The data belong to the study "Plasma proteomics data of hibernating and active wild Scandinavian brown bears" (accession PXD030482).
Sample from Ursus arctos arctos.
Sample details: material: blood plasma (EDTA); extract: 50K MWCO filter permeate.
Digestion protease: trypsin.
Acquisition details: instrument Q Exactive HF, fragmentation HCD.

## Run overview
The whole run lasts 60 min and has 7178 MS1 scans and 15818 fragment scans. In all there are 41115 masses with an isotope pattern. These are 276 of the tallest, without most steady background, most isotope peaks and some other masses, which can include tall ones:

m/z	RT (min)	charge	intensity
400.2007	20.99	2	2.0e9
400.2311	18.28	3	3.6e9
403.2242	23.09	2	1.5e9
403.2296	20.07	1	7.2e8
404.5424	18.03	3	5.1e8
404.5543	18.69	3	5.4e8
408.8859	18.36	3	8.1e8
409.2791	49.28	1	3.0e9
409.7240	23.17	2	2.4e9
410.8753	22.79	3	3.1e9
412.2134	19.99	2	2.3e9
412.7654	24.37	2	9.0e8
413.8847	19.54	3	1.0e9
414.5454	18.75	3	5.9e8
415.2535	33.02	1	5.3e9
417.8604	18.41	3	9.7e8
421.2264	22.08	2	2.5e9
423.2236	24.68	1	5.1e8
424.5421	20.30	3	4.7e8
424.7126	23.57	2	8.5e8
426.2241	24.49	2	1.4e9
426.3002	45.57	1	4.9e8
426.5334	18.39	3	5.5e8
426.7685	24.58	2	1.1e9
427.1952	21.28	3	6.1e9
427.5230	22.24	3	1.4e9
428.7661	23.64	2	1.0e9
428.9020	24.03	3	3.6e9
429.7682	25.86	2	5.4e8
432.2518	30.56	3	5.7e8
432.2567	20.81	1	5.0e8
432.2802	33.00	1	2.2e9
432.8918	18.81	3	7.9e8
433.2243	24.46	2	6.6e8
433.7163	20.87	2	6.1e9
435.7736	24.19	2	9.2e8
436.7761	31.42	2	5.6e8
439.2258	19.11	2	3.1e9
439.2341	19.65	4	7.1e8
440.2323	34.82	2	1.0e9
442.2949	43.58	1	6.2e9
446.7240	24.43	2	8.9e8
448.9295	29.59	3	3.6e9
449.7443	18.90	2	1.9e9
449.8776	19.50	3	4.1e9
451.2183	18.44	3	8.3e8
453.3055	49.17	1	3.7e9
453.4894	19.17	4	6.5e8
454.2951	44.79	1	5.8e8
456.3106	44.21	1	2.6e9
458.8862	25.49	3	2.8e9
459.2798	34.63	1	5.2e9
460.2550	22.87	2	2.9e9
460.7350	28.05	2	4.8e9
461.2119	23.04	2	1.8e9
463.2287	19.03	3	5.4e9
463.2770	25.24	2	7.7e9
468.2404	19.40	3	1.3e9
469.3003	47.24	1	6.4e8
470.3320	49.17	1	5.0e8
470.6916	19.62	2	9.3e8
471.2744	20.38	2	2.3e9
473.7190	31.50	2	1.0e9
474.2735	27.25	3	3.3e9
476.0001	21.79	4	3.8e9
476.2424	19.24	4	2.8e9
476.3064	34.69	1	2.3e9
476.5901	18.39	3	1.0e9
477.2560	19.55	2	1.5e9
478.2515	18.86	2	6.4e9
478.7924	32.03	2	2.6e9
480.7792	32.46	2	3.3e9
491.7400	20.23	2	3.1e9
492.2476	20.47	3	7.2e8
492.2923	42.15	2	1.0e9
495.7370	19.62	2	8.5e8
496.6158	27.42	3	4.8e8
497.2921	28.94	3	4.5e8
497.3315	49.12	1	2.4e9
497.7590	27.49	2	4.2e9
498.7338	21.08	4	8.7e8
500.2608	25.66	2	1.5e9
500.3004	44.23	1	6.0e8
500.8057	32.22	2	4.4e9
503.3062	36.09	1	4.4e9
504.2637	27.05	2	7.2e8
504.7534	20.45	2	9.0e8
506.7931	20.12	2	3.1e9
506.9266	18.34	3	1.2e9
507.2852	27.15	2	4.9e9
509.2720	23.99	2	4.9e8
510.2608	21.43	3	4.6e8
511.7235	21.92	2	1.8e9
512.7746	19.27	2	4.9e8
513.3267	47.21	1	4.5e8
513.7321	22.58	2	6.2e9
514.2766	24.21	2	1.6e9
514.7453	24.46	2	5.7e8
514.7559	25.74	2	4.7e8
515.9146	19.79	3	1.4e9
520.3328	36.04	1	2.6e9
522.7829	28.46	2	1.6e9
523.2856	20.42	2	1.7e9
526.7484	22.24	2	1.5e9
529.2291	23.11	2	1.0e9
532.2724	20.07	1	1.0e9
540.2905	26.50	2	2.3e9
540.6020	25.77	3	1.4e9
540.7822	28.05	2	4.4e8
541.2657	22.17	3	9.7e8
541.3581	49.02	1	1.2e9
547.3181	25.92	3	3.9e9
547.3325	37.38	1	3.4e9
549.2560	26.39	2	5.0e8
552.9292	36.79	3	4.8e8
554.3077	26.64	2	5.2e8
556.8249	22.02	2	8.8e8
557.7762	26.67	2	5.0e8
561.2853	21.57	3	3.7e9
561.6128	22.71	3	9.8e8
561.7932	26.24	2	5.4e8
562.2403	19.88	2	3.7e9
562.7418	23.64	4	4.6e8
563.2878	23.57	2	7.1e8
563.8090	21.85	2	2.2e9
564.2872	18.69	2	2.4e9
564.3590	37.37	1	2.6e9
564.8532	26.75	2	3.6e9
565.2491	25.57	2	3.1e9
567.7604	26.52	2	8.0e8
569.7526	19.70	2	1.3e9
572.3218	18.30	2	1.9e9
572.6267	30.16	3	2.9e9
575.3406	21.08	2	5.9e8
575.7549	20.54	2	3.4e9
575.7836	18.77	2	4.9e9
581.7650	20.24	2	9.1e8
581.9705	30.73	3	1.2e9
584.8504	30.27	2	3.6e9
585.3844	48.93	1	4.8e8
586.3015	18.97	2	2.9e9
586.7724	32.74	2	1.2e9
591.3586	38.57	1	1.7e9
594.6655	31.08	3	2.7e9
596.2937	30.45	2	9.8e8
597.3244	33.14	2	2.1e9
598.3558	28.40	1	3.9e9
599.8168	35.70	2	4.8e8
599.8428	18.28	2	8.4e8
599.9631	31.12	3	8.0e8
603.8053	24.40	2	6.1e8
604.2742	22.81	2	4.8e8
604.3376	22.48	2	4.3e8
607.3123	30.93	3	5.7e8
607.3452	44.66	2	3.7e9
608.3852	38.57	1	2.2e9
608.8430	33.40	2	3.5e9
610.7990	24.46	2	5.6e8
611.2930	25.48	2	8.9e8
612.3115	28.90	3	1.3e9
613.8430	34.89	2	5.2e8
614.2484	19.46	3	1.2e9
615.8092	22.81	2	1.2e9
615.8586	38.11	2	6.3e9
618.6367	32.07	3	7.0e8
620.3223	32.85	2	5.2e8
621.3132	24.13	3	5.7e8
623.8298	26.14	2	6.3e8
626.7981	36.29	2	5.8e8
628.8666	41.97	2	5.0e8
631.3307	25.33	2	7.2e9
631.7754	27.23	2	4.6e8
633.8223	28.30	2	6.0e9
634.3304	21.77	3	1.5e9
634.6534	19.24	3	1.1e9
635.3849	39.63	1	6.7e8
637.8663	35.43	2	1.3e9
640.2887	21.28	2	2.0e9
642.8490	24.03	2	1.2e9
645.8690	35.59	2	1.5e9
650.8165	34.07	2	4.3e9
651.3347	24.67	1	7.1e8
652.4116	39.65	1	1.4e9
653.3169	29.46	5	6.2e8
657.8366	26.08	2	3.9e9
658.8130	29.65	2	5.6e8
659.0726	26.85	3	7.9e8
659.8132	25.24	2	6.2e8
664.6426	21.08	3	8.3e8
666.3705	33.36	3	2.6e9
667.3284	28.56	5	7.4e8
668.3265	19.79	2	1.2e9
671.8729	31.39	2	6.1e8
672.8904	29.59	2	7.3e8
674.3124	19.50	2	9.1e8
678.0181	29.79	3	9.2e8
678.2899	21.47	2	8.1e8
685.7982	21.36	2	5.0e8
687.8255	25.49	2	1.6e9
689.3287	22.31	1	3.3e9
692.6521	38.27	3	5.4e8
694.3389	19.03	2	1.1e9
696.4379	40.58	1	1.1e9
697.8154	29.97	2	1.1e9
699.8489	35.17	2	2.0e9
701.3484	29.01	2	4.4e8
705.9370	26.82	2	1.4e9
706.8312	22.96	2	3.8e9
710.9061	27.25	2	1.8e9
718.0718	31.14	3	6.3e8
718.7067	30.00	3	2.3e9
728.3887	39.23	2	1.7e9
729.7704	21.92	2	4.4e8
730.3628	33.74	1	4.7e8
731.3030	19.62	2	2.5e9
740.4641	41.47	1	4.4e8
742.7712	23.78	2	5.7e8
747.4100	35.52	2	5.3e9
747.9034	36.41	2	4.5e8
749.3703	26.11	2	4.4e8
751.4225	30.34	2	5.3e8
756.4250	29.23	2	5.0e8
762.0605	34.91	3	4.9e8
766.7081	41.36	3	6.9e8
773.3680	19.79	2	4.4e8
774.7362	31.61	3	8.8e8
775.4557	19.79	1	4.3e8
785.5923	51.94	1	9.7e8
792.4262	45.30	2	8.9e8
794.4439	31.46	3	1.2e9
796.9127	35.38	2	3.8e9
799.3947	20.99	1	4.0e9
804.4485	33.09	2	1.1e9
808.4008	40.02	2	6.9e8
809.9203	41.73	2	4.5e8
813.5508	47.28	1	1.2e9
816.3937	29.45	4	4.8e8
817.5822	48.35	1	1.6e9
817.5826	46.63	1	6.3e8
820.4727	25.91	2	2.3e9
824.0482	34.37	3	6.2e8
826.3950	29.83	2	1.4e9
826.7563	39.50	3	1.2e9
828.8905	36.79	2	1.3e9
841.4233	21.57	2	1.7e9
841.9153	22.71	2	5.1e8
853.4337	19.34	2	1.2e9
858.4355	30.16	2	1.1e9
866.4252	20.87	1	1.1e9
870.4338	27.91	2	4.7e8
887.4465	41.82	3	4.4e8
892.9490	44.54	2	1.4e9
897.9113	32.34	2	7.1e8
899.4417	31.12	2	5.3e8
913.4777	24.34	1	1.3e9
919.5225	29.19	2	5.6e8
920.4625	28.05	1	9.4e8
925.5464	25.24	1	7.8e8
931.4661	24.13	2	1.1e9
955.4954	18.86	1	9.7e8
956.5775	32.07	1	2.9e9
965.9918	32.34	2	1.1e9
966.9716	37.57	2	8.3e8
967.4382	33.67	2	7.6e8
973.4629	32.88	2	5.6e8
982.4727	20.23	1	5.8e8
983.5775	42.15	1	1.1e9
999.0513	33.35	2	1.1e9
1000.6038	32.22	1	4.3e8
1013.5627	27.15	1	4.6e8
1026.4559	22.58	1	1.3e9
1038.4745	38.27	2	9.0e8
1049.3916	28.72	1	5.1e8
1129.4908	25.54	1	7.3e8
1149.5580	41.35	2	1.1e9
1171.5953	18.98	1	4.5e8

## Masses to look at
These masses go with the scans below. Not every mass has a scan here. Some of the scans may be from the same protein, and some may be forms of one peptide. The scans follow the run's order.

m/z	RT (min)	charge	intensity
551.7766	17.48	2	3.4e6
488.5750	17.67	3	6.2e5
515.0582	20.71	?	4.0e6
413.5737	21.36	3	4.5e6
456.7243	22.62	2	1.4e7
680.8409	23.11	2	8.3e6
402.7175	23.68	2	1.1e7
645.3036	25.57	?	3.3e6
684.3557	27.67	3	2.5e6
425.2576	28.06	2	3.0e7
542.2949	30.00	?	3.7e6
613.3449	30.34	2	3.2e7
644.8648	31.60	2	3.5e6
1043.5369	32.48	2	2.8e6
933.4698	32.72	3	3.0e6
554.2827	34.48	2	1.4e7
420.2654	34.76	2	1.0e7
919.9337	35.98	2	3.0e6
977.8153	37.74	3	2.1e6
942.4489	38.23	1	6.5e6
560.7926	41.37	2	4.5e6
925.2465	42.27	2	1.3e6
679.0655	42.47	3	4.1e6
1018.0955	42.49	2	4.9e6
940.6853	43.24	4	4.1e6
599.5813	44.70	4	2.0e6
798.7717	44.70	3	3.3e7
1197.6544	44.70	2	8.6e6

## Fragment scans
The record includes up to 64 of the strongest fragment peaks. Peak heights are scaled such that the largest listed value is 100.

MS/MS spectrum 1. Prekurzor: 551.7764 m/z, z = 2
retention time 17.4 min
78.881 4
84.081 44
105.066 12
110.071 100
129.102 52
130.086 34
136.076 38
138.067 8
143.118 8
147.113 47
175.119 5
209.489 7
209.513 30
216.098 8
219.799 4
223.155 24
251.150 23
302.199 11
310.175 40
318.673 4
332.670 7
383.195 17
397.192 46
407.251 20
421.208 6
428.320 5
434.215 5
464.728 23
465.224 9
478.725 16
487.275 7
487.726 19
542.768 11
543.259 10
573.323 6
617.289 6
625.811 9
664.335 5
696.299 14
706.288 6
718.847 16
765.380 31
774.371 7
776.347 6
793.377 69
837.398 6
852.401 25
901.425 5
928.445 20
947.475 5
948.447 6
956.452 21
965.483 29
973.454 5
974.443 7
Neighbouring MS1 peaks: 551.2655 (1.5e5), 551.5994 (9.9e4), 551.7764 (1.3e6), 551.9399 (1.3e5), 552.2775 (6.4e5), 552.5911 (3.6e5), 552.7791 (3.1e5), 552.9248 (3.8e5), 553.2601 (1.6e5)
Match: HLRPC[Carbamidomethyl]EYK
Estimated confidence: 99%
From: Thiol proteinase inhibitor (KNG1, A0A384D8Y8, Ursus maritimus)
Labelled peaks: {"84.081": "Imm-K-NH3", "110.071": "Imm-H", "129.102": "y1-H2O", "130.086": "y1-NH3", "136.076": "Imm-Y", "147.113": "y1", "223.155": "a2", "251.150": "b2", "310.175": "y2", "332.670": "b5^2+", "397.192": "b6^2+", "407.251": "b3", "421.208": "y3-H2O", "478.725": "b7^2+", "487.275": "b4-NH3", "542.768": "p-H2O^2+", "543.259": "p-NH3^2+", "664.335": "b5", "696.299": "y5", "765.380": "a6", "776.347": "b6-NH3", "793.377": "b6", "852.401": "y6", "928.445": "a7", "947.475": "y7-H2O", "956.452": "b7", "965.483": "y7"}

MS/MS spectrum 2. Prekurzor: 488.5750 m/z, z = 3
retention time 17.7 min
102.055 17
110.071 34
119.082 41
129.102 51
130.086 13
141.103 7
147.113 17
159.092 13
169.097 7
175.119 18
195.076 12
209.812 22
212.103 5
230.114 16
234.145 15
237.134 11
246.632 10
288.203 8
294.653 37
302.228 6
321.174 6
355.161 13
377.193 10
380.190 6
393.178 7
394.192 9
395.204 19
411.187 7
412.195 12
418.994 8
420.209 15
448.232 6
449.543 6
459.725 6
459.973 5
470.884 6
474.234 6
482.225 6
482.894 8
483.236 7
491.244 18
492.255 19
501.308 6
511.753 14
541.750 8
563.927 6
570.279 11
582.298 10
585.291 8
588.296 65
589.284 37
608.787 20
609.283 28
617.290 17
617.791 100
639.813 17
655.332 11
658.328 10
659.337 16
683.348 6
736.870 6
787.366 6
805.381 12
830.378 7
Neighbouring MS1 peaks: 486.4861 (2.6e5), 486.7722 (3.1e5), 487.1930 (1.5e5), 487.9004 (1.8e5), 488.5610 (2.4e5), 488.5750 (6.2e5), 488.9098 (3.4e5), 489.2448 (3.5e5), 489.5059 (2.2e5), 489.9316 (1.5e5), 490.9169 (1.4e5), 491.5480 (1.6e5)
Match: VHSAPPSEAPAGESK
Estimated confidence: 99%
From: 14 kDa phosphohistidine phosphatase (PHPT1, A0A452QBB3, Ursus americanus)
Labelled peaks: {"102.055": "Imm-E", "110.071": "Imm-H", "129.102": "y1-H2O", "130.086": "y1-NH3", "147.113": "y1", "234.145": "y2", "237.134": "b2", "246.632": "b5^2+", "294.653": "y6^2+", "355.161": "PAGE internal", "377.193": "b4-H2O", "394.192": "b8-H2O^2+", "395.204": "b4", "411.187": "PPSE internal", "420.209": "y4", "482.225": "PPSEA internal", "482.894": "p-NH3^3+", "491.244": "y5", "492.255": "b5", "588.296": "y6", "658.328": "b7-H2O", "659.337": "y7", "787.366": "b8-H2O", "805.381": "b8"}

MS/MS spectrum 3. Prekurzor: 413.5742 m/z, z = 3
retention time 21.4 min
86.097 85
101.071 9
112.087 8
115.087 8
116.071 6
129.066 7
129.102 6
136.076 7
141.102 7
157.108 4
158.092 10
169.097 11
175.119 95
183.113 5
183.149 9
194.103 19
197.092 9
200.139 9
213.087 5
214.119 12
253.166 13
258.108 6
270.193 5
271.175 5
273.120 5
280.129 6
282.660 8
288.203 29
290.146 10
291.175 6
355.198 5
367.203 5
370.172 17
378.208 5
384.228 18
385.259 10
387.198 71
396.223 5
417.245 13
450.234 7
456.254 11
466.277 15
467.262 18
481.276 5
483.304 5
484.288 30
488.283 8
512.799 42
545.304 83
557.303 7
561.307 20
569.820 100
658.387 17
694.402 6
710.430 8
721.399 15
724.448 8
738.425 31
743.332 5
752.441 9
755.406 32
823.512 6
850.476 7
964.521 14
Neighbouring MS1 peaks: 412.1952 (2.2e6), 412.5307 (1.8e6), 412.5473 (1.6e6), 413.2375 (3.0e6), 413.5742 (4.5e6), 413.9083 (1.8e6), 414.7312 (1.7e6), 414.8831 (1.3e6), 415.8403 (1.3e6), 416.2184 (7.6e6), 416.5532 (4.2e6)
Match: INIFVPHEIR via the M+1 peak
Estimated confidence: 50%
From: EF-hand calcium-binding domain-containing protein 5 (EFCAB5, A0A8M1GMT3, Ursus maritimus), if the peptide is right
Labelled peaks: {"86.097": "Imm-L/I", "112.087": "Imm-R-NH3", "157.108": "y1-H2O", "158.092": "y1-NH3", "175.119": "y1", "200.139": "a2", "270.193": "y2-H2O", "271.175": "y2-NH3", "288.203": "y2", "367.203": "y6-NH3^2+", "417.245": "y3", "488.283": "b4"}

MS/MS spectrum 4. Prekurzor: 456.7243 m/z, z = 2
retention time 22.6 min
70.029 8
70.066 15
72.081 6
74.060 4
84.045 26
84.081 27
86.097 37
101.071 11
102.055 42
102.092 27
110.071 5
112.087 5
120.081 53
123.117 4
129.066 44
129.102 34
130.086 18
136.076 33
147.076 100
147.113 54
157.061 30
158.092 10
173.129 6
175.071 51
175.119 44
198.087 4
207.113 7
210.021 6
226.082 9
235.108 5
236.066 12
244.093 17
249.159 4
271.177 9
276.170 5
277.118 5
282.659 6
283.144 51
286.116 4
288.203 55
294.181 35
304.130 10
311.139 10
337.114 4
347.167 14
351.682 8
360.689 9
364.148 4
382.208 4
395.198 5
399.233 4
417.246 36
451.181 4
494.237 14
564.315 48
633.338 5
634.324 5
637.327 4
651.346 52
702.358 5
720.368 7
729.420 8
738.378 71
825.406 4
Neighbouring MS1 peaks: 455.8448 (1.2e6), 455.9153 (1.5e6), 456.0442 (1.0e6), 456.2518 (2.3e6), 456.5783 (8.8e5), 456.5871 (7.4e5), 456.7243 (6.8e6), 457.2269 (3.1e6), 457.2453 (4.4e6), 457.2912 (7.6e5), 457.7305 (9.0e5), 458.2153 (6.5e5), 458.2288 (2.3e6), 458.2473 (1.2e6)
Match: SSSSFELR
Estimated confidence: 99%
From: Sex hormone-binding globulin (SHBG, A0A452QA18, Ursus americanus)
Labelled peaks: {"84.045": "Imm-E-H2O", "86.097": "Imm-L/I", "102.055": "Imm-E", "112.087": "Imm-R-NH3", "120.081": "Imm-F", "147.076": "a2", "157.061": "b2-H2O", "158.092": "y1-NH3", "175.071": "b2", "175.119": "y1", "207.113": "SF-CO internal", "235.108": "SF internal", "244.093": "b3-H2O", "271.177": "y2-NH3", "277.118": "FE internal", "282.659": "y4^2+", "288.203": "y2", "360.689": "y6-H2O^2+", "364.148": "SFE internal", "399.233": "y3-H2O", "417.246": "y3", "451.181": "SSFE internal", "564.315": "y4", "633.338": "y5-H2O", "634.324": "y5-NH3", "651.346": "y5", "720.368": "y6-H2O", "738.378": "y6", "825.406": "y7"}

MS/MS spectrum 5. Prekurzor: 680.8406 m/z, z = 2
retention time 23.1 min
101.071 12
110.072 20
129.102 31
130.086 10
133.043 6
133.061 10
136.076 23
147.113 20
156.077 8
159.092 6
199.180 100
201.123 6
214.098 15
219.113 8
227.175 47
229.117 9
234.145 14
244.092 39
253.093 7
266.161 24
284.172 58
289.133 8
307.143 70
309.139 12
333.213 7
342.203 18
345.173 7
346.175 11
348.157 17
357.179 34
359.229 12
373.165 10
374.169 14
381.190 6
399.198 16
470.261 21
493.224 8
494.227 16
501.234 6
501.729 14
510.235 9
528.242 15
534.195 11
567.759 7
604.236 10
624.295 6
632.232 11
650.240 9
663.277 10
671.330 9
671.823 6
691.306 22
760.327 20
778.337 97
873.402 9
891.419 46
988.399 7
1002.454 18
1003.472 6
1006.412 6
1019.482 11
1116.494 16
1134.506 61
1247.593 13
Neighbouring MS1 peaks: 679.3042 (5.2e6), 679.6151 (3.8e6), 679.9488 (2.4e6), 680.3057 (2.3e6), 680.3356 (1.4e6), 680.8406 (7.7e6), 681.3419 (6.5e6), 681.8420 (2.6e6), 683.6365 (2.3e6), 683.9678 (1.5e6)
Match: ILDQISYEDHK
Estimated confidence: 99%
From: Complement factor B (CFB, A0A452SH51, Ursus americanus)
Labelled peaks: {"101.071": "Imm-Q", "110.072": "Imm-H", "129.102": "y1-H2O", "130.086": "y1-NH3", "136.076": "Imm-Y", "147.113": "y1", "199.180": "a2", "201.123": "IS internal", "227.175": "b2", "229.117": "LD internal", "244.092": "DQ internal", "253.093": "DH internal", "266.161": "y2-H2O", "284.172": "y2", "342.203": "b3", "357.179": "LDQ internal", "381.190": "y3-H2O", "399.198": "y3", "470.261": "b4", "501.234": "y8-H2O^2+", "501.729": "y8-NH3^2+", "510.235": "y4-H2O", "528.242": "y4", "567.759": "y9^2+", "624.295": "y10^2+", "691.306": "y5", "760.327": "y6-H2O", "778.337": "y6", "891.419": "y7", "1002.454": "y8-NH3", "1019.482": "y8", "1116.494": "y9-H2O", "1134.506": "y9", "1247.593": "y10"}

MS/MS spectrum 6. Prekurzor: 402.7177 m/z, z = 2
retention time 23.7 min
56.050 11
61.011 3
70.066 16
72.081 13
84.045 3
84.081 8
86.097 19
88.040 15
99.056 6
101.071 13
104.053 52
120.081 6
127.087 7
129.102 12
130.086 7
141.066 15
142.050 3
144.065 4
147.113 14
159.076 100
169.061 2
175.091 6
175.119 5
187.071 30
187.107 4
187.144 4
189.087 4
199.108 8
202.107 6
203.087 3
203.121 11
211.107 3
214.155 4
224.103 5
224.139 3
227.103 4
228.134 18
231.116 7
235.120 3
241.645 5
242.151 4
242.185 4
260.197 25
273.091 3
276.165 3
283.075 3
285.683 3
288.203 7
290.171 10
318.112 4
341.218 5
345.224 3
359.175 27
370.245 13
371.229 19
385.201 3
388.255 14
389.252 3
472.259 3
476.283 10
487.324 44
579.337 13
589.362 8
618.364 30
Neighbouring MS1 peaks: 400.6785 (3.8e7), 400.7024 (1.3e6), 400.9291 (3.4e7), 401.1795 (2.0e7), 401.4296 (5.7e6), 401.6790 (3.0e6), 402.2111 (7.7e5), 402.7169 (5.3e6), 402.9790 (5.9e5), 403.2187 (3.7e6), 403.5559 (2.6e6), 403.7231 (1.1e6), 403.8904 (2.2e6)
Match: DAMVQLK
Estimated confidence: 98%
From: Uteroglobin (SCGB1A1, A0A384DFK5, Ursus maritimus)
Labelled peaks: {"72.081": "Imm-V", "84.045": "Imm-Q-NH3", "84.081": "Imm-K-NH3", "86.097": "Imm-L/I", "88.040": "a1", "101.071": "Imm-Q", "104.053": "Imm-M", "129.102": "y1-H2O", "130.086": "y1-NH3", "147.113": "y1", "159.076": "a2", "169.061": "b2-H2O", "175.091": "AM-CO internal", "187.071": "b2", "203.087": "AM internal", "203.121": "MV-CO internal", "214.155": "QL-CO internal", "228.134": "VQ internal", "231.116": "MV internal", "242.151": "QL internal", "242.185": "y2-H2O", "260.197": "y2", "318.112": "b3", "341.218": "VQL internal", "359.175": "MVQ internal", "370.245": "y3-H2O", "371.229": "y3-NH3", "388.255": "y3", "472.259": "MVQL internal", "487.324": "y4", "618.364": "y5"}

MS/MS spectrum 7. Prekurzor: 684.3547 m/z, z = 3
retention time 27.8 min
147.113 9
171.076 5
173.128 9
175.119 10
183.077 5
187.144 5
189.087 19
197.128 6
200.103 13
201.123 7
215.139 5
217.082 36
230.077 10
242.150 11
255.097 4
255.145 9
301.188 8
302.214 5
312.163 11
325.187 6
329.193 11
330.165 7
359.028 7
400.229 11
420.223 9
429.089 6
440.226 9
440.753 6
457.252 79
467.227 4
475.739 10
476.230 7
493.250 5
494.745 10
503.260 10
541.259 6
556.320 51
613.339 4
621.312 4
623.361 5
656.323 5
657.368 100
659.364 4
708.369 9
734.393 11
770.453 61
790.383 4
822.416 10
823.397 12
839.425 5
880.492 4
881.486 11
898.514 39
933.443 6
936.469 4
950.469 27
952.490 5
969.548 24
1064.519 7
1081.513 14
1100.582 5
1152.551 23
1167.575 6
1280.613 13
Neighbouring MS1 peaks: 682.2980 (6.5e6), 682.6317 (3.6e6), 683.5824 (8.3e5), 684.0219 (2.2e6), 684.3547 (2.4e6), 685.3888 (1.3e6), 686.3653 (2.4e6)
Match: SEIQLHNQMAQLTVGAGPR via the M+1 peak
Estimated confidence: 99%
From: Sex hormone-binding globulin (SHBG, A0A452QA18, Ursus americanus)
Labelled peaks: {"173.128": "TV-CO internal", "175.119": "y1", "187.144": "LT-CO internal", "189.087": "a2", "197.128": "LT-H2O internal", "200.103": "AQ internal", "201.123": "TV internal", "215.139": "LT internal", "217.082": "b2", "242.150": "IQ internal", "255.145": "y2-NH3", "312.163": "y3-NH3", "329.193": "y3", "330.165": "b3", "400.229": "y4", "440.226": "y5-NH3", "440.753": "y9-H2O^2+", "457.252": "y5", "467.227": "b8-NH3^2+", "475.739": "b8^2+", "493.250": "QLHN internal", "541.259": "b9^2+", "556.320": "y6", "657.368": "y7", "708.369": "b6", "770.453": "y8", "822.416": "b7", "880.492": "y9-H2O", "881.486": "y9-NH3", "898.514": "y9", "933.443": "b8-NH3", "950.469": "b8", "969.548": "y10", "1081.513": "b9", "1100.582": "y11", "1152.551": "b10", "1280.613": "b11"}

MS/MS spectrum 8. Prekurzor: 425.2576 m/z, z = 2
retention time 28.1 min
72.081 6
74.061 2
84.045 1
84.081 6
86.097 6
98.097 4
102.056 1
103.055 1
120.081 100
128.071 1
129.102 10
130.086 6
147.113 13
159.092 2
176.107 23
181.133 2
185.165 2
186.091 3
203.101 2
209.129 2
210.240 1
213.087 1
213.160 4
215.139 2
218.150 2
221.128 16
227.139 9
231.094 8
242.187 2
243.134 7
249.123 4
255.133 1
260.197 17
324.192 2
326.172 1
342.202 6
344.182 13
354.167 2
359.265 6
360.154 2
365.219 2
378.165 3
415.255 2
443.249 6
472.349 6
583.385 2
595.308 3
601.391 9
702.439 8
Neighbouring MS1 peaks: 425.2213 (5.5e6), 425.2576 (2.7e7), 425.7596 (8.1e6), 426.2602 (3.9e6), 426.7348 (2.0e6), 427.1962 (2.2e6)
Match: FTELVLK
Estimated confidence: 99%
From: Uteroglobin (SCGB1A1, A0A384DFK5, Ursus maritimus)
Labelled peaks: {"72.081": "Imm-V", "74.061": "Imm-T", "84.045": "Imm-E-H2O", "84.081": "Imm-K-NH3", "86.097": "Imm-L/I", "102.056": "Imm-E", "120.081": "Imm-F", "129.102": "y1-H2O", "130.086": "y1-NH3", "147.113": "y1", "185.165": "LV-CO internal", "213.160": "LV internal", "215.139": "EL-CO internal", "221.128": "a2", "242.187": "y2-H2O", "243.134": "EL internal", "249.123": "b2", "260.197": "y2", "324.192": "ELV-H2O internal", "326.172": "TEL-H2O internal", "342.202": "ELV internal", "344.182": "TEL internal", "359.265": "y3", "360.154": "b3-H2O", "378.165": "b3", "443.249": "TELV internal", "472.349": "y4", "583.385": "y5-H2O", "601.391": "y5", "702.439": "y6"}

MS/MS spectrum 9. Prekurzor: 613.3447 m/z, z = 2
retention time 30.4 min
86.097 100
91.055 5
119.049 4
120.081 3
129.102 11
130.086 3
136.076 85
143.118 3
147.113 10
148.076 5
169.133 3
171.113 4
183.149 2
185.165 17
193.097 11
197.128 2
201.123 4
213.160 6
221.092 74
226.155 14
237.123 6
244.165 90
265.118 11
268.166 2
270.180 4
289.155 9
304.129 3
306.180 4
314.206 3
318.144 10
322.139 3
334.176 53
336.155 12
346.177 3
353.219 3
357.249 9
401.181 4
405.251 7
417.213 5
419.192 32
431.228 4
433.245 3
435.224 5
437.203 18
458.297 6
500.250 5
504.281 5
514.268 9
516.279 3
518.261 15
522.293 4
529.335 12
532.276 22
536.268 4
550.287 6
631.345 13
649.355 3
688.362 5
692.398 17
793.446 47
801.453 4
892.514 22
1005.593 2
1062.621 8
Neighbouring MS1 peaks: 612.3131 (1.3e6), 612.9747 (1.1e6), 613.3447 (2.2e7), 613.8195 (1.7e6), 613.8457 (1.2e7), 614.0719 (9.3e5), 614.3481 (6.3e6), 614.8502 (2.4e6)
Match: YGLVTYATIPK
Estimated confidence: 99%
From: Complement factor B (CFB, A0A452SH51, Ursus americanus)
Labelled peaks: {"86.097": "Imm-L/I", "129.102": "y1-H2O", "130.086": "y1-NH3", "136.076": "Imm-Y", "143.118": "GL-CO internal", "147.113": "y1", "171.113": "GL internal", "185.165": "LV-CO internal", "193.097": "a2", "201.123": "VT internal", "213.160": "LV internal", "221.092": "b2", "226.155": "y2-H2O", "237.123": "TY-CO internal", "244.165": "y2", "265.118": "TY internal", "270.180": "GLV internal", "306.180": "a3", "314.206": "LVT internal", "318.144": "TYA-H2O internal", "334.176": "b3", "336.155": "TYA internal", "357.249": "y3", "405.251": "a4", "433.245": "b4", "435.224": "VTYA internal", "437.203": "TYAT internal", "458.297": "y4", "516.279": "b5-H2O", "529.335": "y5", "692.398": "y6", "793.446": "y7", "892.514": "y8", "1005.593": "y9", "1062.621": "y10"}

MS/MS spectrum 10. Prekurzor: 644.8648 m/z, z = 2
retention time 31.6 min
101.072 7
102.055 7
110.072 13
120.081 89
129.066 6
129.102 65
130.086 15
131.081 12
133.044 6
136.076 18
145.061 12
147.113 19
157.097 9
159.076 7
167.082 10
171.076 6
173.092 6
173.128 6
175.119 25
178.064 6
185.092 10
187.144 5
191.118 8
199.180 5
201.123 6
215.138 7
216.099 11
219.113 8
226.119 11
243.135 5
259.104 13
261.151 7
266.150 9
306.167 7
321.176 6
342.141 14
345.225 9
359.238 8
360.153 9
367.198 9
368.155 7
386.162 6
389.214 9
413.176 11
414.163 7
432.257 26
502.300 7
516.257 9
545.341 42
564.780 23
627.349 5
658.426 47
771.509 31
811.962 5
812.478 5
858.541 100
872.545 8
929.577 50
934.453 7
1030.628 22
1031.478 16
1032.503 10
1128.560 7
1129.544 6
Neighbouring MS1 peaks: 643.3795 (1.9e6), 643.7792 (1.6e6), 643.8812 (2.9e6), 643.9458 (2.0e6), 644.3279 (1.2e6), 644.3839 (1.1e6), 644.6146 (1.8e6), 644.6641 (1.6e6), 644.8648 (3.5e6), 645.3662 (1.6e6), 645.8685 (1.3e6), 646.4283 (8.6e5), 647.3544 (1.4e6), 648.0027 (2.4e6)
Match: SGNTASLLISGLR
Estimated confidence: 75%
Labelled peaks: {"131.081": "AS-CO internal", "145.061": "b2", "159.076": "AS internal", "173.092": "TA internal", "173.128": "SL-CO internal", "175.119": "y1", "201.123": "SL internal", "216.099": "NT internal", "259.104": "b3", "342.141": "b4-H2O", "345.225": "y3", "360.153": "b4", "413.176": "b5-H2O", "414.163": "b5-NH3", "432.257": "y4", "545.341": "y5", "658.426": "y6", "771.509": "y7", "858.541": "y8", "929.577": "y9", "1030.628": "y10"}

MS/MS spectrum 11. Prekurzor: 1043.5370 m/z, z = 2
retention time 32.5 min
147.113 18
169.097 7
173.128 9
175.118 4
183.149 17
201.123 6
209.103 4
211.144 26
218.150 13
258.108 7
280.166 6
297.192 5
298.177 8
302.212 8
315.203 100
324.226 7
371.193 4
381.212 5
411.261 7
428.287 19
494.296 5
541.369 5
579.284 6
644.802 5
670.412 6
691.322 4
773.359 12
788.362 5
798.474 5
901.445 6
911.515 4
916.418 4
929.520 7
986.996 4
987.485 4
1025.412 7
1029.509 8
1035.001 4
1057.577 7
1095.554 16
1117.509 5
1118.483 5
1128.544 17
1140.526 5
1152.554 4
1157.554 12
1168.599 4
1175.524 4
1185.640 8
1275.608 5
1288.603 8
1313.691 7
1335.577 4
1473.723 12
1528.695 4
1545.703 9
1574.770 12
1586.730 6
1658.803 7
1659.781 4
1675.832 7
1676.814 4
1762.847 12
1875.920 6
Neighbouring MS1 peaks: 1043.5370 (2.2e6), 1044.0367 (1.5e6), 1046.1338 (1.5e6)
Match: LPLSTTC[Carbamidomethyl]QQQMQELLPAK
Estimated confidence: 99%
From: Complement factor B (CFB, A0A452SH51, Ursus americanus)
Labelled peaks: {"147.113": "y1", "169.097": "PA internal", "183.149": "a2", "201.123": "y2-NH3", "211.144": "b2", "218.150": "y2", "258.108": "QE internal", "297.192": "y3-H2O", "298.177": "y3-NH3", "315.203": "y3", "324.226": "b3", "371.193": "QEL internal", "411.261": "b4", "428.287": "y4", "494.296": "b5-H2O", "541.369": "y5", "670.412": "y6", "798.474": "y7", "901.445": "b8", "929.520": "y8", "986.996": "y17^2+", "1029.509": "b9", "1057.577": "y9", "1140.526": "b10-NH3", "1157.554": "b10", "1168.599": "y10-NH3", "1185.640": "y10", "1288.603": "b11", "1313.691": "y11", "1473.723": "y12", "1528.695": "b13-NH3", "1545.703": "b13", "1574.770": "y13", "1658.803": "b14", "1675.832": "y14", "1762.847": "y15", "1875.920": "y16"}

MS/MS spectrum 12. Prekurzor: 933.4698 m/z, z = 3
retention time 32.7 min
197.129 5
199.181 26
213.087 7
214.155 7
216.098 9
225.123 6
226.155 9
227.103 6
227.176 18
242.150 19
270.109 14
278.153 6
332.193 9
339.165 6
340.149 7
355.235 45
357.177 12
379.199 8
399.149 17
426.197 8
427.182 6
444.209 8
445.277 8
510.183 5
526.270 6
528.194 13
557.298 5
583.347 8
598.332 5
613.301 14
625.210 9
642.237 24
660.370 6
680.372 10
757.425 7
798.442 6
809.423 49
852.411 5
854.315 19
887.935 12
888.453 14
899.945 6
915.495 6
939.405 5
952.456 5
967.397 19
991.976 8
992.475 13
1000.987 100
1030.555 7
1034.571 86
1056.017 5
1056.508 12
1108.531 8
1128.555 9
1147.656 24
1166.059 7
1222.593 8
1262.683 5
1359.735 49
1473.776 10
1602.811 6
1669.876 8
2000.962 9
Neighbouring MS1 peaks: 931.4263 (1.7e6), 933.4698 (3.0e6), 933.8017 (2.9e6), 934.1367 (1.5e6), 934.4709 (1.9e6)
Match: LLQLDSQPEGDENPDIPKPVSFTMK
Estimated confidence: 99%
From: Cathelicidin antimicrobial peptide (A0A452SE84, Ursus americanus)
Labelled peaks: {"197.129": "PV internal", "199.181": "a2", "213.087": "PD internal", "214.155": "LQ-CO internal", "216.098": "SQ internal", "226.155": "PK internal", "227.103": "PE internal", "227.176": "b2", "242.150": "LQ internal", "278.153": "y2", "355.235": "b3", "357.177": "QLD internal", "379.199": "y3", "399.149": "PEGD internal", "444.209": "QLDS internal", "526.270": "y4", "528.194": "PEGDE internal", "583.347": "b5", "613.301": "y5", "642.237": "PEGDEN internal", "680.372": "y12^2+", "798.442": "b7", "809.423": "y7", "887.935": "y16^2+", "952.456": "y17^2+", "991.976": "y18-H2O^2+", "992.475": "y18-NH3^2+", "1000.987": "y18^2+", "1034.571": "y9", "1056.017": "y19-H2O^2+", "1056.508": "y19-NH3^2+", "1108.531": "y20^2+", "1128.555": "b21-NH3^2+", "1147.656": "y10", "1222.593": "y22^2+", "1262.683": "y11", "1359.735": "y12", "1473.776": "y13", "1602.811": "y14", "2000.962": "y18"}

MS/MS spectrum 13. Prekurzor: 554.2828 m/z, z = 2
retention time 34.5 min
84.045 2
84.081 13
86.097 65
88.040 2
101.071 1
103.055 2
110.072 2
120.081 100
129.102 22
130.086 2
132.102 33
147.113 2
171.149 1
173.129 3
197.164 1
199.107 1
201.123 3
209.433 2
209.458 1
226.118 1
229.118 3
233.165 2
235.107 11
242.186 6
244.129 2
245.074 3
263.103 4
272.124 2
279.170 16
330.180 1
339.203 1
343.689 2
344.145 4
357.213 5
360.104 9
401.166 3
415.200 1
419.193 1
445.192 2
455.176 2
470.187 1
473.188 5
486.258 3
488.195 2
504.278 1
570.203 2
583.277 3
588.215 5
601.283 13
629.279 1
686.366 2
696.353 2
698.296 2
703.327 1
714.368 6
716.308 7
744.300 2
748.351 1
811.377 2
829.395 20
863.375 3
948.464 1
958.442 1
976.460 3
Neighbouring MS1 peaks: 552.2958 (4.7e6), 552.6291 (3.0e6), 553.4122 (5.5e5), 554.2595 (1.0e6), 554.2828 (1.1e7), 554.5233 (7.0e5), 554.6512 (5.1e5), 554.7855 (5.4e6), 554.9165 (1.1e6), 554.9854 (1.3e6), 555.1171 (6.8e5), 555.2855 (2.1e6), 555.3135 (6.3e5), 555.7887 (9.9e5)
Match: LKDEDLDFL
Estimated confidence: 99%
From: Complement factor B (CFB, A0A452SH51, Ursus americanus)
Labelled peaks: {"84.045": "Imm-E-H2O", "84.081": "Imm-K-NH3", "86.097": "Imm-L/I", "88.040": "Imm-D", "120.081": "Imm-F", "132.102": "y1", "201.123": "DL-CO internal", "229.118": "DL internal", "235.107": "DF-CO internal", "242.186": "b2", "244.129": "KD internal", "263.103": "DF internal", "279.170": "y2", "339.203": "b3-H2O", "344.145": "DLD internal", "357.213": "b3", "360.104": "DED internal", "415.200": "b7^2+", "473.188": "DEDL internal", "486.258": "b4", "488.195": "KDED internal", "583.277": "b5-H2O", "601.283": "b5", "696.353": "b6-H2O", "714.368": "b6", "811.377": "b7-H2O", "829.395": "b7", "948.464": "a8", "976.460": "b8"}

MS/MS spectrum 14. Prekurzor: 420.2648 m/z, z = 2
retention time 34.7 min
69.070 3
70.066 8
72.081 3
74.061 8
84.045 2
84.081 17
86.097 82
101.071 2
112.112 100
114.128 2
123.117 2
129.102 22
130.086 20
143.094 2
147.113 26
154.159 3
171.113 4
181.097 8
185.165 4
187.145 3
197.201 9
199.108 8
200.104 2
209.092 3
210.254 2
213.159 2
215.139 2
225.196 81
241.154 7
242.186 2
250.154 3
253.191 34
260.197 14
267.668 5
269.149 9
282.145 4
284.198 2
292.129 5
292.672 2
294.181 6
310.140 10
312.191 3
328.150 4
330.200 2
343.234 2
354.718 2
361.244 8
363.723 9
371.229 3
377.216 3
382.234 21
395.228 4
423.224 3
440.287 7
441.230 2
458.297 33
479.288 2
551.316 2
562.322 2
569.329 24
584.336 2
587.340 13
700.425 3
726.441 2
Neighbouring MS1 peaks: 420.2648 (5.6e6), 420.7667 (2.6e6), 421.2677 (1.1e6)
Match: [Delta:H(2)C(2)]-ILEPTLK
Estimated confidence: 85%
From: Vitamin D-binding protein (GC, A0A452TH18, Ursus maritimus)
Labelled peaks: {"70.066": "Imm-P", "74.061": "Imm-T", "84.045": "Imm-E-H2O", "84.081": "Imm-K-NH3", "86.097": "Imm-L/I", "112.112": "a1", "129.102": "y1-H2O", "130.086": "y1-NH3", "147.113": "y1", "171.113": "PT-CO internal", "181.097": "PT-H2O internal", "187.145": "TL-CO internal", "199.108": "PT internal", "215.139": "TL internal", "225.196": "a2", "242.186": "y2-H2O", "253.191": "b2", "260.197": "y2", "294.181": "PTL-H2O internal", "310.140": "EPT-H2O internal", "312.191": "PTL internal", "328.150": "EPT internal", "343.234": "y3-H2O", "361.244": "y3", "382.234": "b3", "440.287": "y4-H2O", "458.297": "y4", "479.288": "b4", "562.322": "b5-H2O", "569.329": "y5-H2O", "587.340": "y5", "700.425": "y6"}

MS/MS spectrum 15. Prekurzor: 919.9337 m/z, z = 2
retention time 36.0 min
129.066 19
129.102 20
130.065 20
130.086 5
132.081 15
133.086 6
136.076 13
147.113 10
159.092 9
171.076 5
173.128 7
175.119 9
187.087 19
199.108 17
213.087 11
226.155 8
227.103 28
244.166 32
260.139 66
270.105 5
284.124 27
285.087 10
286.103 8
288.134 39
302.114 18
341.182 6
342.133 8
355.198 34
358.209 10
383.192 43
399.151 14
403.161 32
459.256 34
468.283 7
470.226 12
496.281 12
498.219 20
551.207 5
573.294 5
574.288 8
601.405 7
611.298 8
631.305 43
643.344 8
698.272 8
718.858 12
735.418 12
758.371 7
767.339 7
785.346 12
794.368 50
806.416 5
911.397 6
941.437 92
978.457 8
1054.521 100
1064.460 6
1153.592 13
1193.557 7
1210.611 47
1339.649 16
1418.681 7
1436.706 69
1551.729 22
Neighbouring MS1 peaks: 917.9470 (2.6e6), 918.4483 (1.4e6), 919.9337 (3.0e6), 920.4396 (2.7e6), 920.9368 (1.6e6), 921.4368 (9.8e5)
Match: TWDPEGVIFYGDTNPK
Estimated confidence: 99%
From: Sex hormone-binding globulin (SHBG, A0A452QA18, Ursus americanus)
Labelled peaks: {"129.102": "y1-H2O", "130.086": "y1-NH3", "136.076": "Imm-Y", "147.113": "y1", "159.092": "Imm-W", "199.108": "PE-CO internal", "213.087": "DP internal", "226.155": "y2-H2O", "227.103": "PE internal", "244.166": "y2", "260.139": "a2", "284.124": "PEG internal", "288.134": "b2", "302.114": "WD internal", "341.182": "y3-NH3", "358.209": "y3", "383.192": "PEGV internal", "399.151": "DPEG internal", "403.161": "b3", "459.256": "y4", "496.281": "PEGVI internal", "574.288": "y5", "631.305": "y6", "643.344": "PEGVIF internal", "718.858": "y13^2+", "767.339": "b7-H2O", "785.346": "b7", "794.368": "y7", "941.437": "y8", "1054.521": "y9", "1153.592": "y10", "1210.611": "y11", "1339.649": "y12", "1436.706": "y13", "1551.729": "y14"}

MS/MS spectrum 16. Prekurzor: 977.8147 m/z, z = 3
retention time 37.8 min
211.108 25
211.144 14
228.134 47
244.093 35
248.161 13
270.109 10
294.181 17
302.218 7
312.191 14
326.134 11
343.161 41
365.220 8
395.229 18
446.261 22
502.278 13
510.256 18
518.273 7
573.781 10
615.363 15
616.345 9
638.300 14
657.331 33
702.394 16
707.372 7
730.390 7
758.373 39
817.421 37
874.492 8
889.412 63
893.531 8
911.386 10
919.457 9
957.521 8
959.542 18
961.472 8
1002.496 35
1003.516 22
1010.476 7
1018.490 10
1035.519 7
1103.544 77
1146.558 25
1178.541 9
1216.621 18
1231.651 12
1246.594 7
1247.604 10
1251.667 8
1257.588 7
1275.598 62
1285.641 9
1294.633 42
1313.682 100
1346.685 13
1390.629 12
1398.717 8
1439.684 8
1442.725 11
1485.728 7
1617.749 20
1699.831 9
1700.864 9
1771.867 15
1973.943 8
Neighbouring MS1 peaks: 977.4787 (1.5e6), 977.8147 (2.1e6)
Match: VQDPPAVHLSN[Deamidated]GSGQEPITIMTFDFTK via the M+1 peak
Estimated confidence: 90%
From: Sex hormone-binding globulin (SHBG, A0A452QA18, Ursus americanus)
Labelled peaks: {"211.108": "b2-NH3", "211.144": "PI internal", "228.134": "b2", "244.093": "QD internal", "248.161": "y2", "294.181": "PIT-H2O internal", "312.191": "PIT internal", "326.134": "b3-NH3", "343.161": "b3", "365.220": "PPAV internal", "395.229": "y3", "502.278": "PPAVH internal", "510.256": "y4", "615.363": "PPAVHL internal", "657.331": "y5", "707.372": "b7", "758.373": "y6", "889.412": "y7", "957.521": "b9", "1002.496": "y8", "1103.544": "y9", "1216.621": "y10", "1294.633": "y24^2+", "1313.682": "y11", "1442.725": "y12", "1617.749": "b16", "1771.867": "y16"}

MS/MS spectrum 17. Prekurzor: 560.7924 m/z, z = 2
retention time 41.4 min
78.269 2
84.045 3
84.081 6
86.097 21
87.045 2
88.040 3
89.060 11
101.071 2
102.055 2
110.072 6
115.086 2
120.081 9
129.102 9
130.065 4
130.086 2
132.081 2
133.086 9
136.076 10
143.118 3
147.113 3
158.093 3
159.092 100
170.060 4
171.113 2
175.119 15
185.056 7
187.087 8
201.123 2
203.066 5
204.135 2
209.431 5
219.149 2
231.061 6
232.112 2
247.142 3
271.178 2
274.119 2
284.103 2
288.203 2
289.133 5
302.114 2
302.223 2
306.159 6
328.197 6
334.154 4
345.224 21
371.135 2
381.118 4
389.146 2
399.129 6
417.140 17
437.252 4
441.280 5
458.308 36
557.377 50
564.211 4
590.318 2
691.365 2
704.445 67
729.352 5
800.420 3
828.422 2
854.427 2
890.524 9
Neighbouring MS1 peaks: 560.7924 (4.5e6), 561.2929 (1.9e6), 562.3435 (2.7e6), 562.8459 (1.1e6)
Match: DDWFVLGLR
Estimated confidence: 99%
From: Sex hormone-binding globulin (SHBG, A0A452QA18, Ursus americanus)
Labelled peaks: {"86.097": "Imm-L/I", "88.040": "a1", "120.081": "Imm-F", "143.118": "LG-CO internal", "158.093": "y1-NH3", "159.092": "Imm-W", "171.113": "LG internal", "175.119": "y1", "203.066": "a2", "219.149": "FV-CO internal", "231.061": "b2", "247.142": "FV internal", "271.178": "y2-NH3", "274.119": "DW-CO internal", "288.203": "y2", "302.114": "DW internal", "306.159": "WF-CO internal", "328.197": "y3-NH3", "334.154": "WF internal", "345.224": "y3", "389.146": "a3", "399.129": "b3-H2O", "417.140": "b3", "437.252": "y7-NH3^2+", "441.280": "y4-NH3", "458.308": "y4", "557.377": "y5", "564.211": "b4", "704.445": "y6", "890.524": "y7"}
Further peaks fit a co-eluting peptide: LRTEGDGVYTLNSEK, 3+, precursor 561.28. Ions: y1 147.113, y5 590.318, y6 691.365, b7 729.352, b8 828.422, y7 854.427

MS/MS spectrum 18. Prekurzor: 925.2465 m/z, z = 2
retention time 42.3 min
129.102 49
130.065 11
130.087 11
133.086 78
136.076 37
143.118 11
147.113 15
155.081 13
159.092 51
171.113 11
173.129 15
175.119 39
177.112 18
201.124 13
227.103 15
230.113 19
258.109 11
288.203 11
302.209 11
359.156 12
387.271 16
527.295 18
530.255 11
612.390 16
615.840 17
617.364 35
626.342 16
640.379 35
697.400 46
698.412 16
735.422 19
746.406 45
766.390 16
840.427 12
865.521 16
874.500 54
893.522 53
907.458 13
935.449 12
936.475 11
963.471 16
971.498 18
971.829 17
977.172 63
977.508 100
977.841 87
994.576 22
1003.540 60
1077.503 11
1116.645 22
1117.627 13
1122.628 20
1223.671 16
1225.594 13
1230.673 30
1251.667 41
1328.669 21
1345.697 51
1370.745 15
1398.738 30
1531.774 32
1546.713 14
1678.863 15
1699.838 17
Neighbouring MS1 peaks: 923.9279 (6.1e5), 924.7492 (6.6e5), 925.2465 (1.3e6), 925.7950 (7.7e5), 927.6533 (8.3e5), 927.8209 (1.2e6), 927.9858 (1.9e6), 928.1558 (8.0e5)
Match: no reliable match

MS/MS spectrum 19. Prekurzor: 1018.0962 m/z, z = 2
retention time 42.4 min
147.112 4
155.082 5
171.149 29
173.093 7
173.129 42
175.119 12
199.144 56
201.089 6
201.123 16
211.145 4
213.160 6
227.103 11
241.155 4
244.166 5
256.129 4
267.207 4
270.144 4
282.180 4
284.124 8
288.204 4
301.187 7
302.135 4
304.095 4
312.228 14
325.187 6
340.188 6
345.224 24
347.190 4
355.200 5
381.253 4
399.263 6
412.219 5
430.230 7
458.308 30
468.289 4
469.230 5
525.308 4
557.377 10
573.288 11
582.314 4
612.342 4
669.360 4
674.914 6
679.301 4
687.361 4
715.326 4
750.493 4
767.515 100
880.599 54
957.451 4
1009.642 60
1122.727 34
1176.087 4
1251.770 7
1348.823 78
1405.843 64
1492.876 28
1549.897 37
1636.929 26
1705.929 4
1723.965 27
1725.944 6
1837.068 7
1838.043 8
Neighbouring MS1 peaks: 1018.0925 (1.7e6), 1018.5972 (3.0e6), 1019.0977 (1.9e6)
Match: VVLSSGSGPELELPLVLGLR
Estimated confidence: 99%
From: Sex hormone-binding globulin (SHBG, A0A452QA18, Ursus americanus)
Labelled peaks: {"155.082": "GP internal", "171.149": "a2", "173.129": "LS-CO internal", "175.119": "y1", "199.144": "b2", "201.123": "LS internal", "211.145": "LP internal", "213.160": "VL internal", "227.103": "PE internal", "284.124": "GPE internal", "288.204": "y2", "312.228": "b3", "340.188": "PEL internal", "345.224": "y3", "381.253": "b4-H2O", "399.263": "b4", "458.308": "y4", "469.230": "PELE internal", "525.308": "b6-H2O", "557.377": "y5", "582.314": "PELEL internal", "612.342": "b7-H2O", "669.360": "b8-H2O", "674.914": "y12^2+", "687.361": "b8", "750.493": "y7-NH3", "767.515": "y7", "880.599": "y8", "1009.642": "y9", "1122.727": "y10", "1251.770": "y11", "1348.823": "y12", "1405.843": "y13", "1492.876": "y14", "1549.897": "y15", "1636.929": "y16", "1723.965": "y17"}

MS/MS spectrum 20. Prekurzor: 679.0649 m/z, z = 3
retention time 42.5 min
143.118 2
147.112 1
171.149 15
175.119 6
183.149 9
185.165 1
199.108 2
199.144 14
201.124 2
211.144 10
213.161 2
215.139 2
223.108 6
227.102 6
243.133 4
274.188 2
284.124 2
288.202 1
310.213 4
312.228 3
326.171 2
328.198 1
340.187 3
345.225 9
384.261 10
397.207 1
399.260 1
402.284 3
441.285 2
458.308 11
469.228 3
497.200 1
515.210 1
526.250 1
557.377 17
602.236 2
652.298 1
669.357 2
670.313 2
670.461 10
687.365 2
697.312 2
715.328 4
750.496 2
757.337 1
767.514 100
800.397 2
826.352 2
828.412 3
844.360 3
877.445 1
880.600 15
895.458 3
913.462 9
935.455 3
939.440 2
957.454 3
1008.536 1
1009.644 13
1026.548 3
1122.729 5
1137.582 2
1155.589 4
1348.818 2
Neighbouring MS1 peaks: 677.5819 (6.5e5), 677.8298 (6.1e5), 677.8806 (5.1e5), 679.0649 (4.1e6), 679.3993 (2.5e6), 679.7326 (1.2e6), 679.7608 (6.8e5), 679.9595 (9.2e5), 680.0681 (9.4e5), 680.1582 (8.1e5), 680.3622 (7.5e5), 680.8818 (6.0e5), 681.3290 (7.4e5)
The same neutral mass as scan 19, at another charge and at about the same time. Recurring here: scan 19's y3, y4, y5, y7, y8, y9, y10 and y12.
Match: VVLSSGSGPELELPLVLGLR
Estimated confidence: 99%
From: Sex hormone-binding globulin (SHBG, A0A452QA18, Ursus americanus)
Labelled peaks: {"171.149": "a2", "175.119": "y1", "183.149": "LP-CO internal", "185.165": "VL-CO internal", "199.108": "PE-CO internal", "199.144": "b2", "201.124": "LS internal", "211.144": "LP internal", "213.161": "VL internal", "215.139": "EL-CO internal", "227.102": "PE internal", "243.133": "EL internal", "284.124": "GPE internal", "288.202": "y2", "310.213": "PLV internal", "312.228": "b3", "328.198": "y3-NH3", "340.187": "PEL internal", "345.225": "y3", "384.261": "y7^2+", "397.207": "GPEL internal", "399.260": "b4", "441.285": "y4-NH3", "458.308": "y4", "469.228": "PELE internal", "557.377": "y5", "669.357": "b8-H2O", "670.461": "y6", "687.365": "b8", "767.514": "y7", "880.600": "y8", "895.458": "b10-H2O", "913.462": "b10", "1008.536": "b11-H2O", "1009.644": "y9", "1026.548": "b11", "1122.729": "y10", "1137.582": "b12-H2O", "1155.589": "b12", "1348.818": "y12"}

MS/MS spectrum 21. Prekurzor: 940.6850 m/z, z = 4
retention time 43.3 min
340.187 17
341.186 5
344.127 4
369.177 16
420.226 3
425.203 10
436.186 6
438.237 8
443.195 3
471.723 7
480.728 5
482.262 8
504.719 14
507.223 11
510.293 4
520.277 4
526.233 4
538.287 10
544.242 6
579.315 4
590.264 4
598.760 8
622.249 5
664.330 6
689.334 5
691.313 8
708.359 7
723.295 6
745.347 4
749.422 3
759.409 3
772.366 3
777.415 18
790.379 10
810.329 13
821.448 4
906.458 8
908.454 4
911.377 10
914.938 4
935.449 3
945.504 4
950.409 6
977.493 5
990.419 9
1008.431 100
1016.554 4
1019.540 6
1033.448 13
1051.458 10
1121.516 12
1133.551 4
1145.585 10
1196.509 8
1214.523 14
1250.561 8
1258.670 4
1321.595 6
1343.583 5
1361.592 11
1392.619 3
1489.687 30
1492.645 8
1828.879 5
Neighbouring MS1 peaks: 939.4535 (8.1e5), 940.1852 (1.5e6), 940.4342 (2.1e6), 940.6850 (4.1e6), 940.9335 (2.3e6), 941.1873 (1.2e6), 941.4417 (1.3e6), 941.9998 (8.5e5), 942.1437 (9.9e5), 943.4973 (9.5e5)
Match: TPMDVFVC[Carbamidomethyl]TYFMPAAPTPELPAAELPTSTDAC[Carbamidomethyl]EK via the M+2 peak
Estimated confidence: 99%
From: Vitamin D-binding protein (GC, A0A452TH18, Ursus maritimus)
Labelled peaks: {"340.187": "PEL internal", "344.127": "PMD internal", "369.177": "PAAE internal", "425.203": "PTPE internal", "436.186": "y3", "438.237": "PAAPT internal", "443.195": "PMDV internal", "482.262": "PAAEL internal", "504.719": "y9^2+", "507.223": "y4", "526.233": "b5-H2O", "538.287": "PTPEL internal", "544.242": "b5", "579.315": "PELPAA internal", "590.264": "PMDVF internal", "622.249": "y5", "689.334": "PMDVFV internal", "691.313": "b6", "723.295": "y6", "745.347": "y14^2+", "772.366": "b7-H2O", "790.379": "b7", "810.329": "y7", "911.377": "y8", "914.938": "y17^2+", "950.409": "b8", "990.419": "y9-H2O", "1008.431": "y9", "1033.448": "b9-H2O", "1051.458": "b9", "1121.516": "y10", "1133.551": "y22^2+", "1196.509": "b10-H2O", "1214.523": "b10", "1250.561": "y11", "1321.595": "y12", "1343.583": "b11-H2O", "1361.592": "b11", "1489.687": "y14", "1492.645": "b12", "1828.879": "y17"}

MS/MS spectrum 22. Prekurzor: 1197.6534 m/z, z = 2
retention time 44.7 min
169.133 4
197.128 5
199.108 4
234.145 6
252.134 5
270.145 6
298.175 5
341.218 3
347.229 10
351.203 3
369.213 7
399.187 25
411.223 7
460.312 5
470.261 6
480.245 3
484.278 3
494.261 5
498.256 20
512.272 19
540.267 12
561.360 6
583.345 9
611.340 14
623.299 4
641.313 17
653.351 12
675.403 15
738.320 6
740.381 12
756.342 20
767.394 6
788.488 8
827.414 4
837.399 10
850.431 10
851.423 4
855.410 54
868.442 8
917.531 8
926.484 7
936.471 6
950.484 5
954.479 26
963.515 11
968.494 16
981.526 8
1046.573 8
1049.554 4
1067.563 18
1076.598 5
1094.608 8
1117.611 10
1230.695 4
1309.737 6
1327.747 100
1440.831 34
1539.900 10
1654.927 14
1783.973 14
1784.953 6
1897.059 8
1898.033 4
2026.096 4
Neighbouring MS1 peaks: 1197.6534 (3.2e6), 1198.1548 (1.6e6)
Match: VPTAELEDVLPLAEEINTILSK
Estimated confidence: 99%
From: Vitamin D-binding protein (GC, A0A452TH18, Ursus maritimus)
Labelled peaks: {"169.133": "a2", "197.128": "b2", "199.108": "PT internal", "234.145": "y2", "252.134": "PTA-H2O internal", "270.145": "PTA internal", "298.175": "b3", "341.218": "a4", "347.229": "y3", "351.203": "b4-H2O", "369.213": "b4", "399.187": "PTAE internal", "411.223": "PLAE internal", "460.312": "y4", "470.261": "a5", "480.245": "b5-H2O", "498.256": "b5", "512.272": "PTAEL internal", "540.267": "PLAEE internal", "561.360": "y5", "583.345": "a6", "611.340": "b6", "641.313": "PTAELE internal", "653.351": "PLAEEI internal", "675.403": "y6", "740.381": "b7", "788.488": "y7", "827.414": "a8", "837.399": "b8-H2O", "855.410": "b8", "917.531": "y8", "926.484": "a9", "936.471": "b9-H2O", "954.479": "b9", "1046.573": "y9", "1049.554": "b10-H2O", "1067.563": "b10", "1117.611": "y10", "1230.695": "y11", "1309.737": "y12-H2O", "1327.747": "y12", "1440.831": "y13", "1539.900": "y14", "1654.927": "y15", "1783.973": "y16", "1897.059": "y17", "2026.096": "y18"}

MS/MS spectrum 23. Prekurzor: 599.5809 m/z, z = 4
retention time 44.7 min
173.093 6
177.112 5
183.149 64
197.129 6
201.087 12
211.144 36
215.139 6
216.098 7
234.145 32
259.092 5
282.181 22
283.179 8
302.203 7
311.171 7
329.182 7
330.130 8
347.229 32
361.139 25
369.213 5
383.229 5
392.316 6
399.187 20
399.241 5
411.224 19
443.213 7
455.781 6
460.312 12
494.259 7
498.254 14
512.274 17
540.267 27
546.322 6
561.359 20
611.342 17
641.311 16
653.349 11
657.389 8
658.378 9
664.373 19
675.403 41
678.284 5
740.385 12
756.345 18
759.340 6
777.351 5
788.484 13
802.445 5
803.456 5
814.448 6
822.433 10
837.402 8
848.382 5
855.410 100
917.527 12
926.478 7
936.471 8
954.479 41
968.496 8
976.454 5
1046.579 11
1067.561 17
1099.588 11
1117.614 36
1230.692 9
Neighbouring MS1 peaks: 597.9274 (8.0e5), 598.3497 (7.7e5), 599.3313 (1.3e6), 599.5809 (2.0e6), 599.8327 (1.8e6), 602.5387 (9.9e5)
Match: VPTAELEDVLPLAEEINTILSK via the M+1 peak
Estimated confidence: 99%
From: Vitamin D-binding protein (GC, A0A452TH18, Ursus maritimus)
Labelled peaks: {"173.093": "TA internal", "183.149": "LP-CO internal", "197.129": "b2", "201.087": "AE internal", "211.144": "LP internal", "215.139": "TI internal", "216.098": "NT internal", "234.145": "y2", "259.092": "EE internal", "282.181": "PLA internal", "311.171": "INT-H2O internal", "329.182": "INT internal", "330.130": "AEE internal", "347.229": "y3", "369.213": "b4", "399.187": "PTAE internal", "411.224": "PLAE internal", "443.213": "AELE internal", "460.312": "y4", "498.254": "b5", "512.274": "PTAEL internal", "540.267": "PLAEE internal", "561.359": "y5", "611.342": "b6", "641.311": "PTAELE internal", "653.349": "PLAEEI internal", "657.389": "y6-H2O", "658.378": "y6-NH3", "664.373": "y12^2+", "675.403": "y6", "740.385": "b7", "788.484": "y7", "837.402": "b8-H2O", "855.410": "b8", "917.527": "y8", "926.478": "a9", "936.471": "b9-H2O", "954.479": "b9", "1046.579": "y9", "1067.561": "b10", "1099.588": "y20^2+", "1117.614": "y10", "1230.692": "y11"}

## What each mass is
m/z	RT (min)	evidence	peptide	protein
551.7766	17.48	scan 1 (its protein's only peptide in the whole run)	HLRPC[Carbamidomethyl]EYK	KNG1 (rests on one peptide)
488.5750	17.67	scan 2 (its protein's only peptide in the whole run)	VHSAPPSEAPAGESK	PHPT1 (rests on one peptide)
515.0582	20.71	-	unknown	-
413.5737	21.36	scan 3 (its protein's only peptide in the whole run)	INIFVPHEIR via the M+1 peak (uncertain)	EFCAB5, if the peptide is right (rests on one peptide)
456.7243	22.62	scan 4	SSSSFELR	SHBG
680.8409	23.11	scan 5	ILDQISYEDHK	CFB
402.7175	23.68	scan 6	DAMVQLK	SCGB1A1
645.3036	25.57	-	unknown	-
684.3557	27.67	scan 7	SEIQLHNQMAQLTVGAGPR via the M+1 peak	SHBG
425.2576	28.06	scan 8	FTELVLK	SCGB1A1
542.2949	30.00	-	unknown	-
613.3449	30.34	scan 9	YGLVTYATIPK	CFB
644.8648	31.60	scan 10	SGNTASLLISGLR (uncertain)	-
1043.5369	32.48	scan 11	LPLSTTC[Carbamidomethyl]QQQMQELLPAK	CFB
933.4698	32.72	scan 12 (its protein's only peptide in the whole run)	LLQLDSQPEGDENPDIPKPVSFTMK	Cathelicidin antimicrobial peptide (A0A452SE84) (rests on one peptide)
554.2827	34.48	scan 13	LKDEDLDFL	CFB
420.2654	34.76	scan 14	[Delta:H(2)C(2)]-ILEPTLK	Vitamin D-binding protein (A0A452TH18)
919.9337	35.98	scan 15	TWDPEGVIFYGDTNPK	SHBG
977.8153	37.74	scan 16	VQDPPAVHLSN[Deamidated]GSGQEPITIMTFDFTK via the M+1 peak	SHBG
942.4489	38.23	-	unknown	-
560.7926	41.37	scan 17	DDWFVLGLR	SHBG
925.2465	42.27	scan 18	unknown	-
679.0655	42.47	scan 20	VVLSSGSGPELELPLVLGLR	SHBG
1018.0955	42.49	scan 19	VVLSSGSGPELELPLVLGLR	SHBG
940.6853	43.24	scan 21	TPMDVFVC[Carbamidomethyl]TYFMPAAPTPELPAAELPTSTDAC[Carbamidomethyl]EK via the M+2 peak	Vitamin D-binding protein (A0A452TH18)
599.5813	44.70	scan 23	VPTAELEDVLPLAEEINTILSK via the M+1 peak	Vitamin D-binding protein (A0A452TH18)
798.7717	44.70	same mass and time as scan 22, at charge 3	VPTAELEDVLPLAEEINTILSK	Vitamin D-binding protein (A0A452TH18)
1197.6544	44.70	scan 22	VPTAELEDVLPLAEEINTILSK	Vitamin D-binding protein (A0A452TH18)

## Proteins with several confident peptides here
- Scans 4, 7, 15, 16, 17, 19 and 20: 6 peptides of Sex hormone-binding globulin (SHBG, A0A452QA18, Ursus americanus). These scans cover residues 41-67, 71-103, 107-125 and 289-308 of its 404 residues.
- Scans 5, 9, 11 and 13: 4 peptides of Complement factor B (CFB, A0A452SH51, Ursus americanus). These scans cover residues 309-319, 338-348, 609-626 and 760-768 of its 768 residues.
- Scans 6 and 8: 2 peptides of Uteroglobin (SCGB1A1, A0A384DFK5, Ursus maritimus). These scans cover residues 57-63 and 80-86 of its 91 residues.
- Scans 14, 21, 22 and 23: 3 peptides of Vitamin D-binding protein (GC, A0A452TH18, Ursus maritimus). These scans cover residues 330-351, 391-424 and 451-457 of its 561 residues.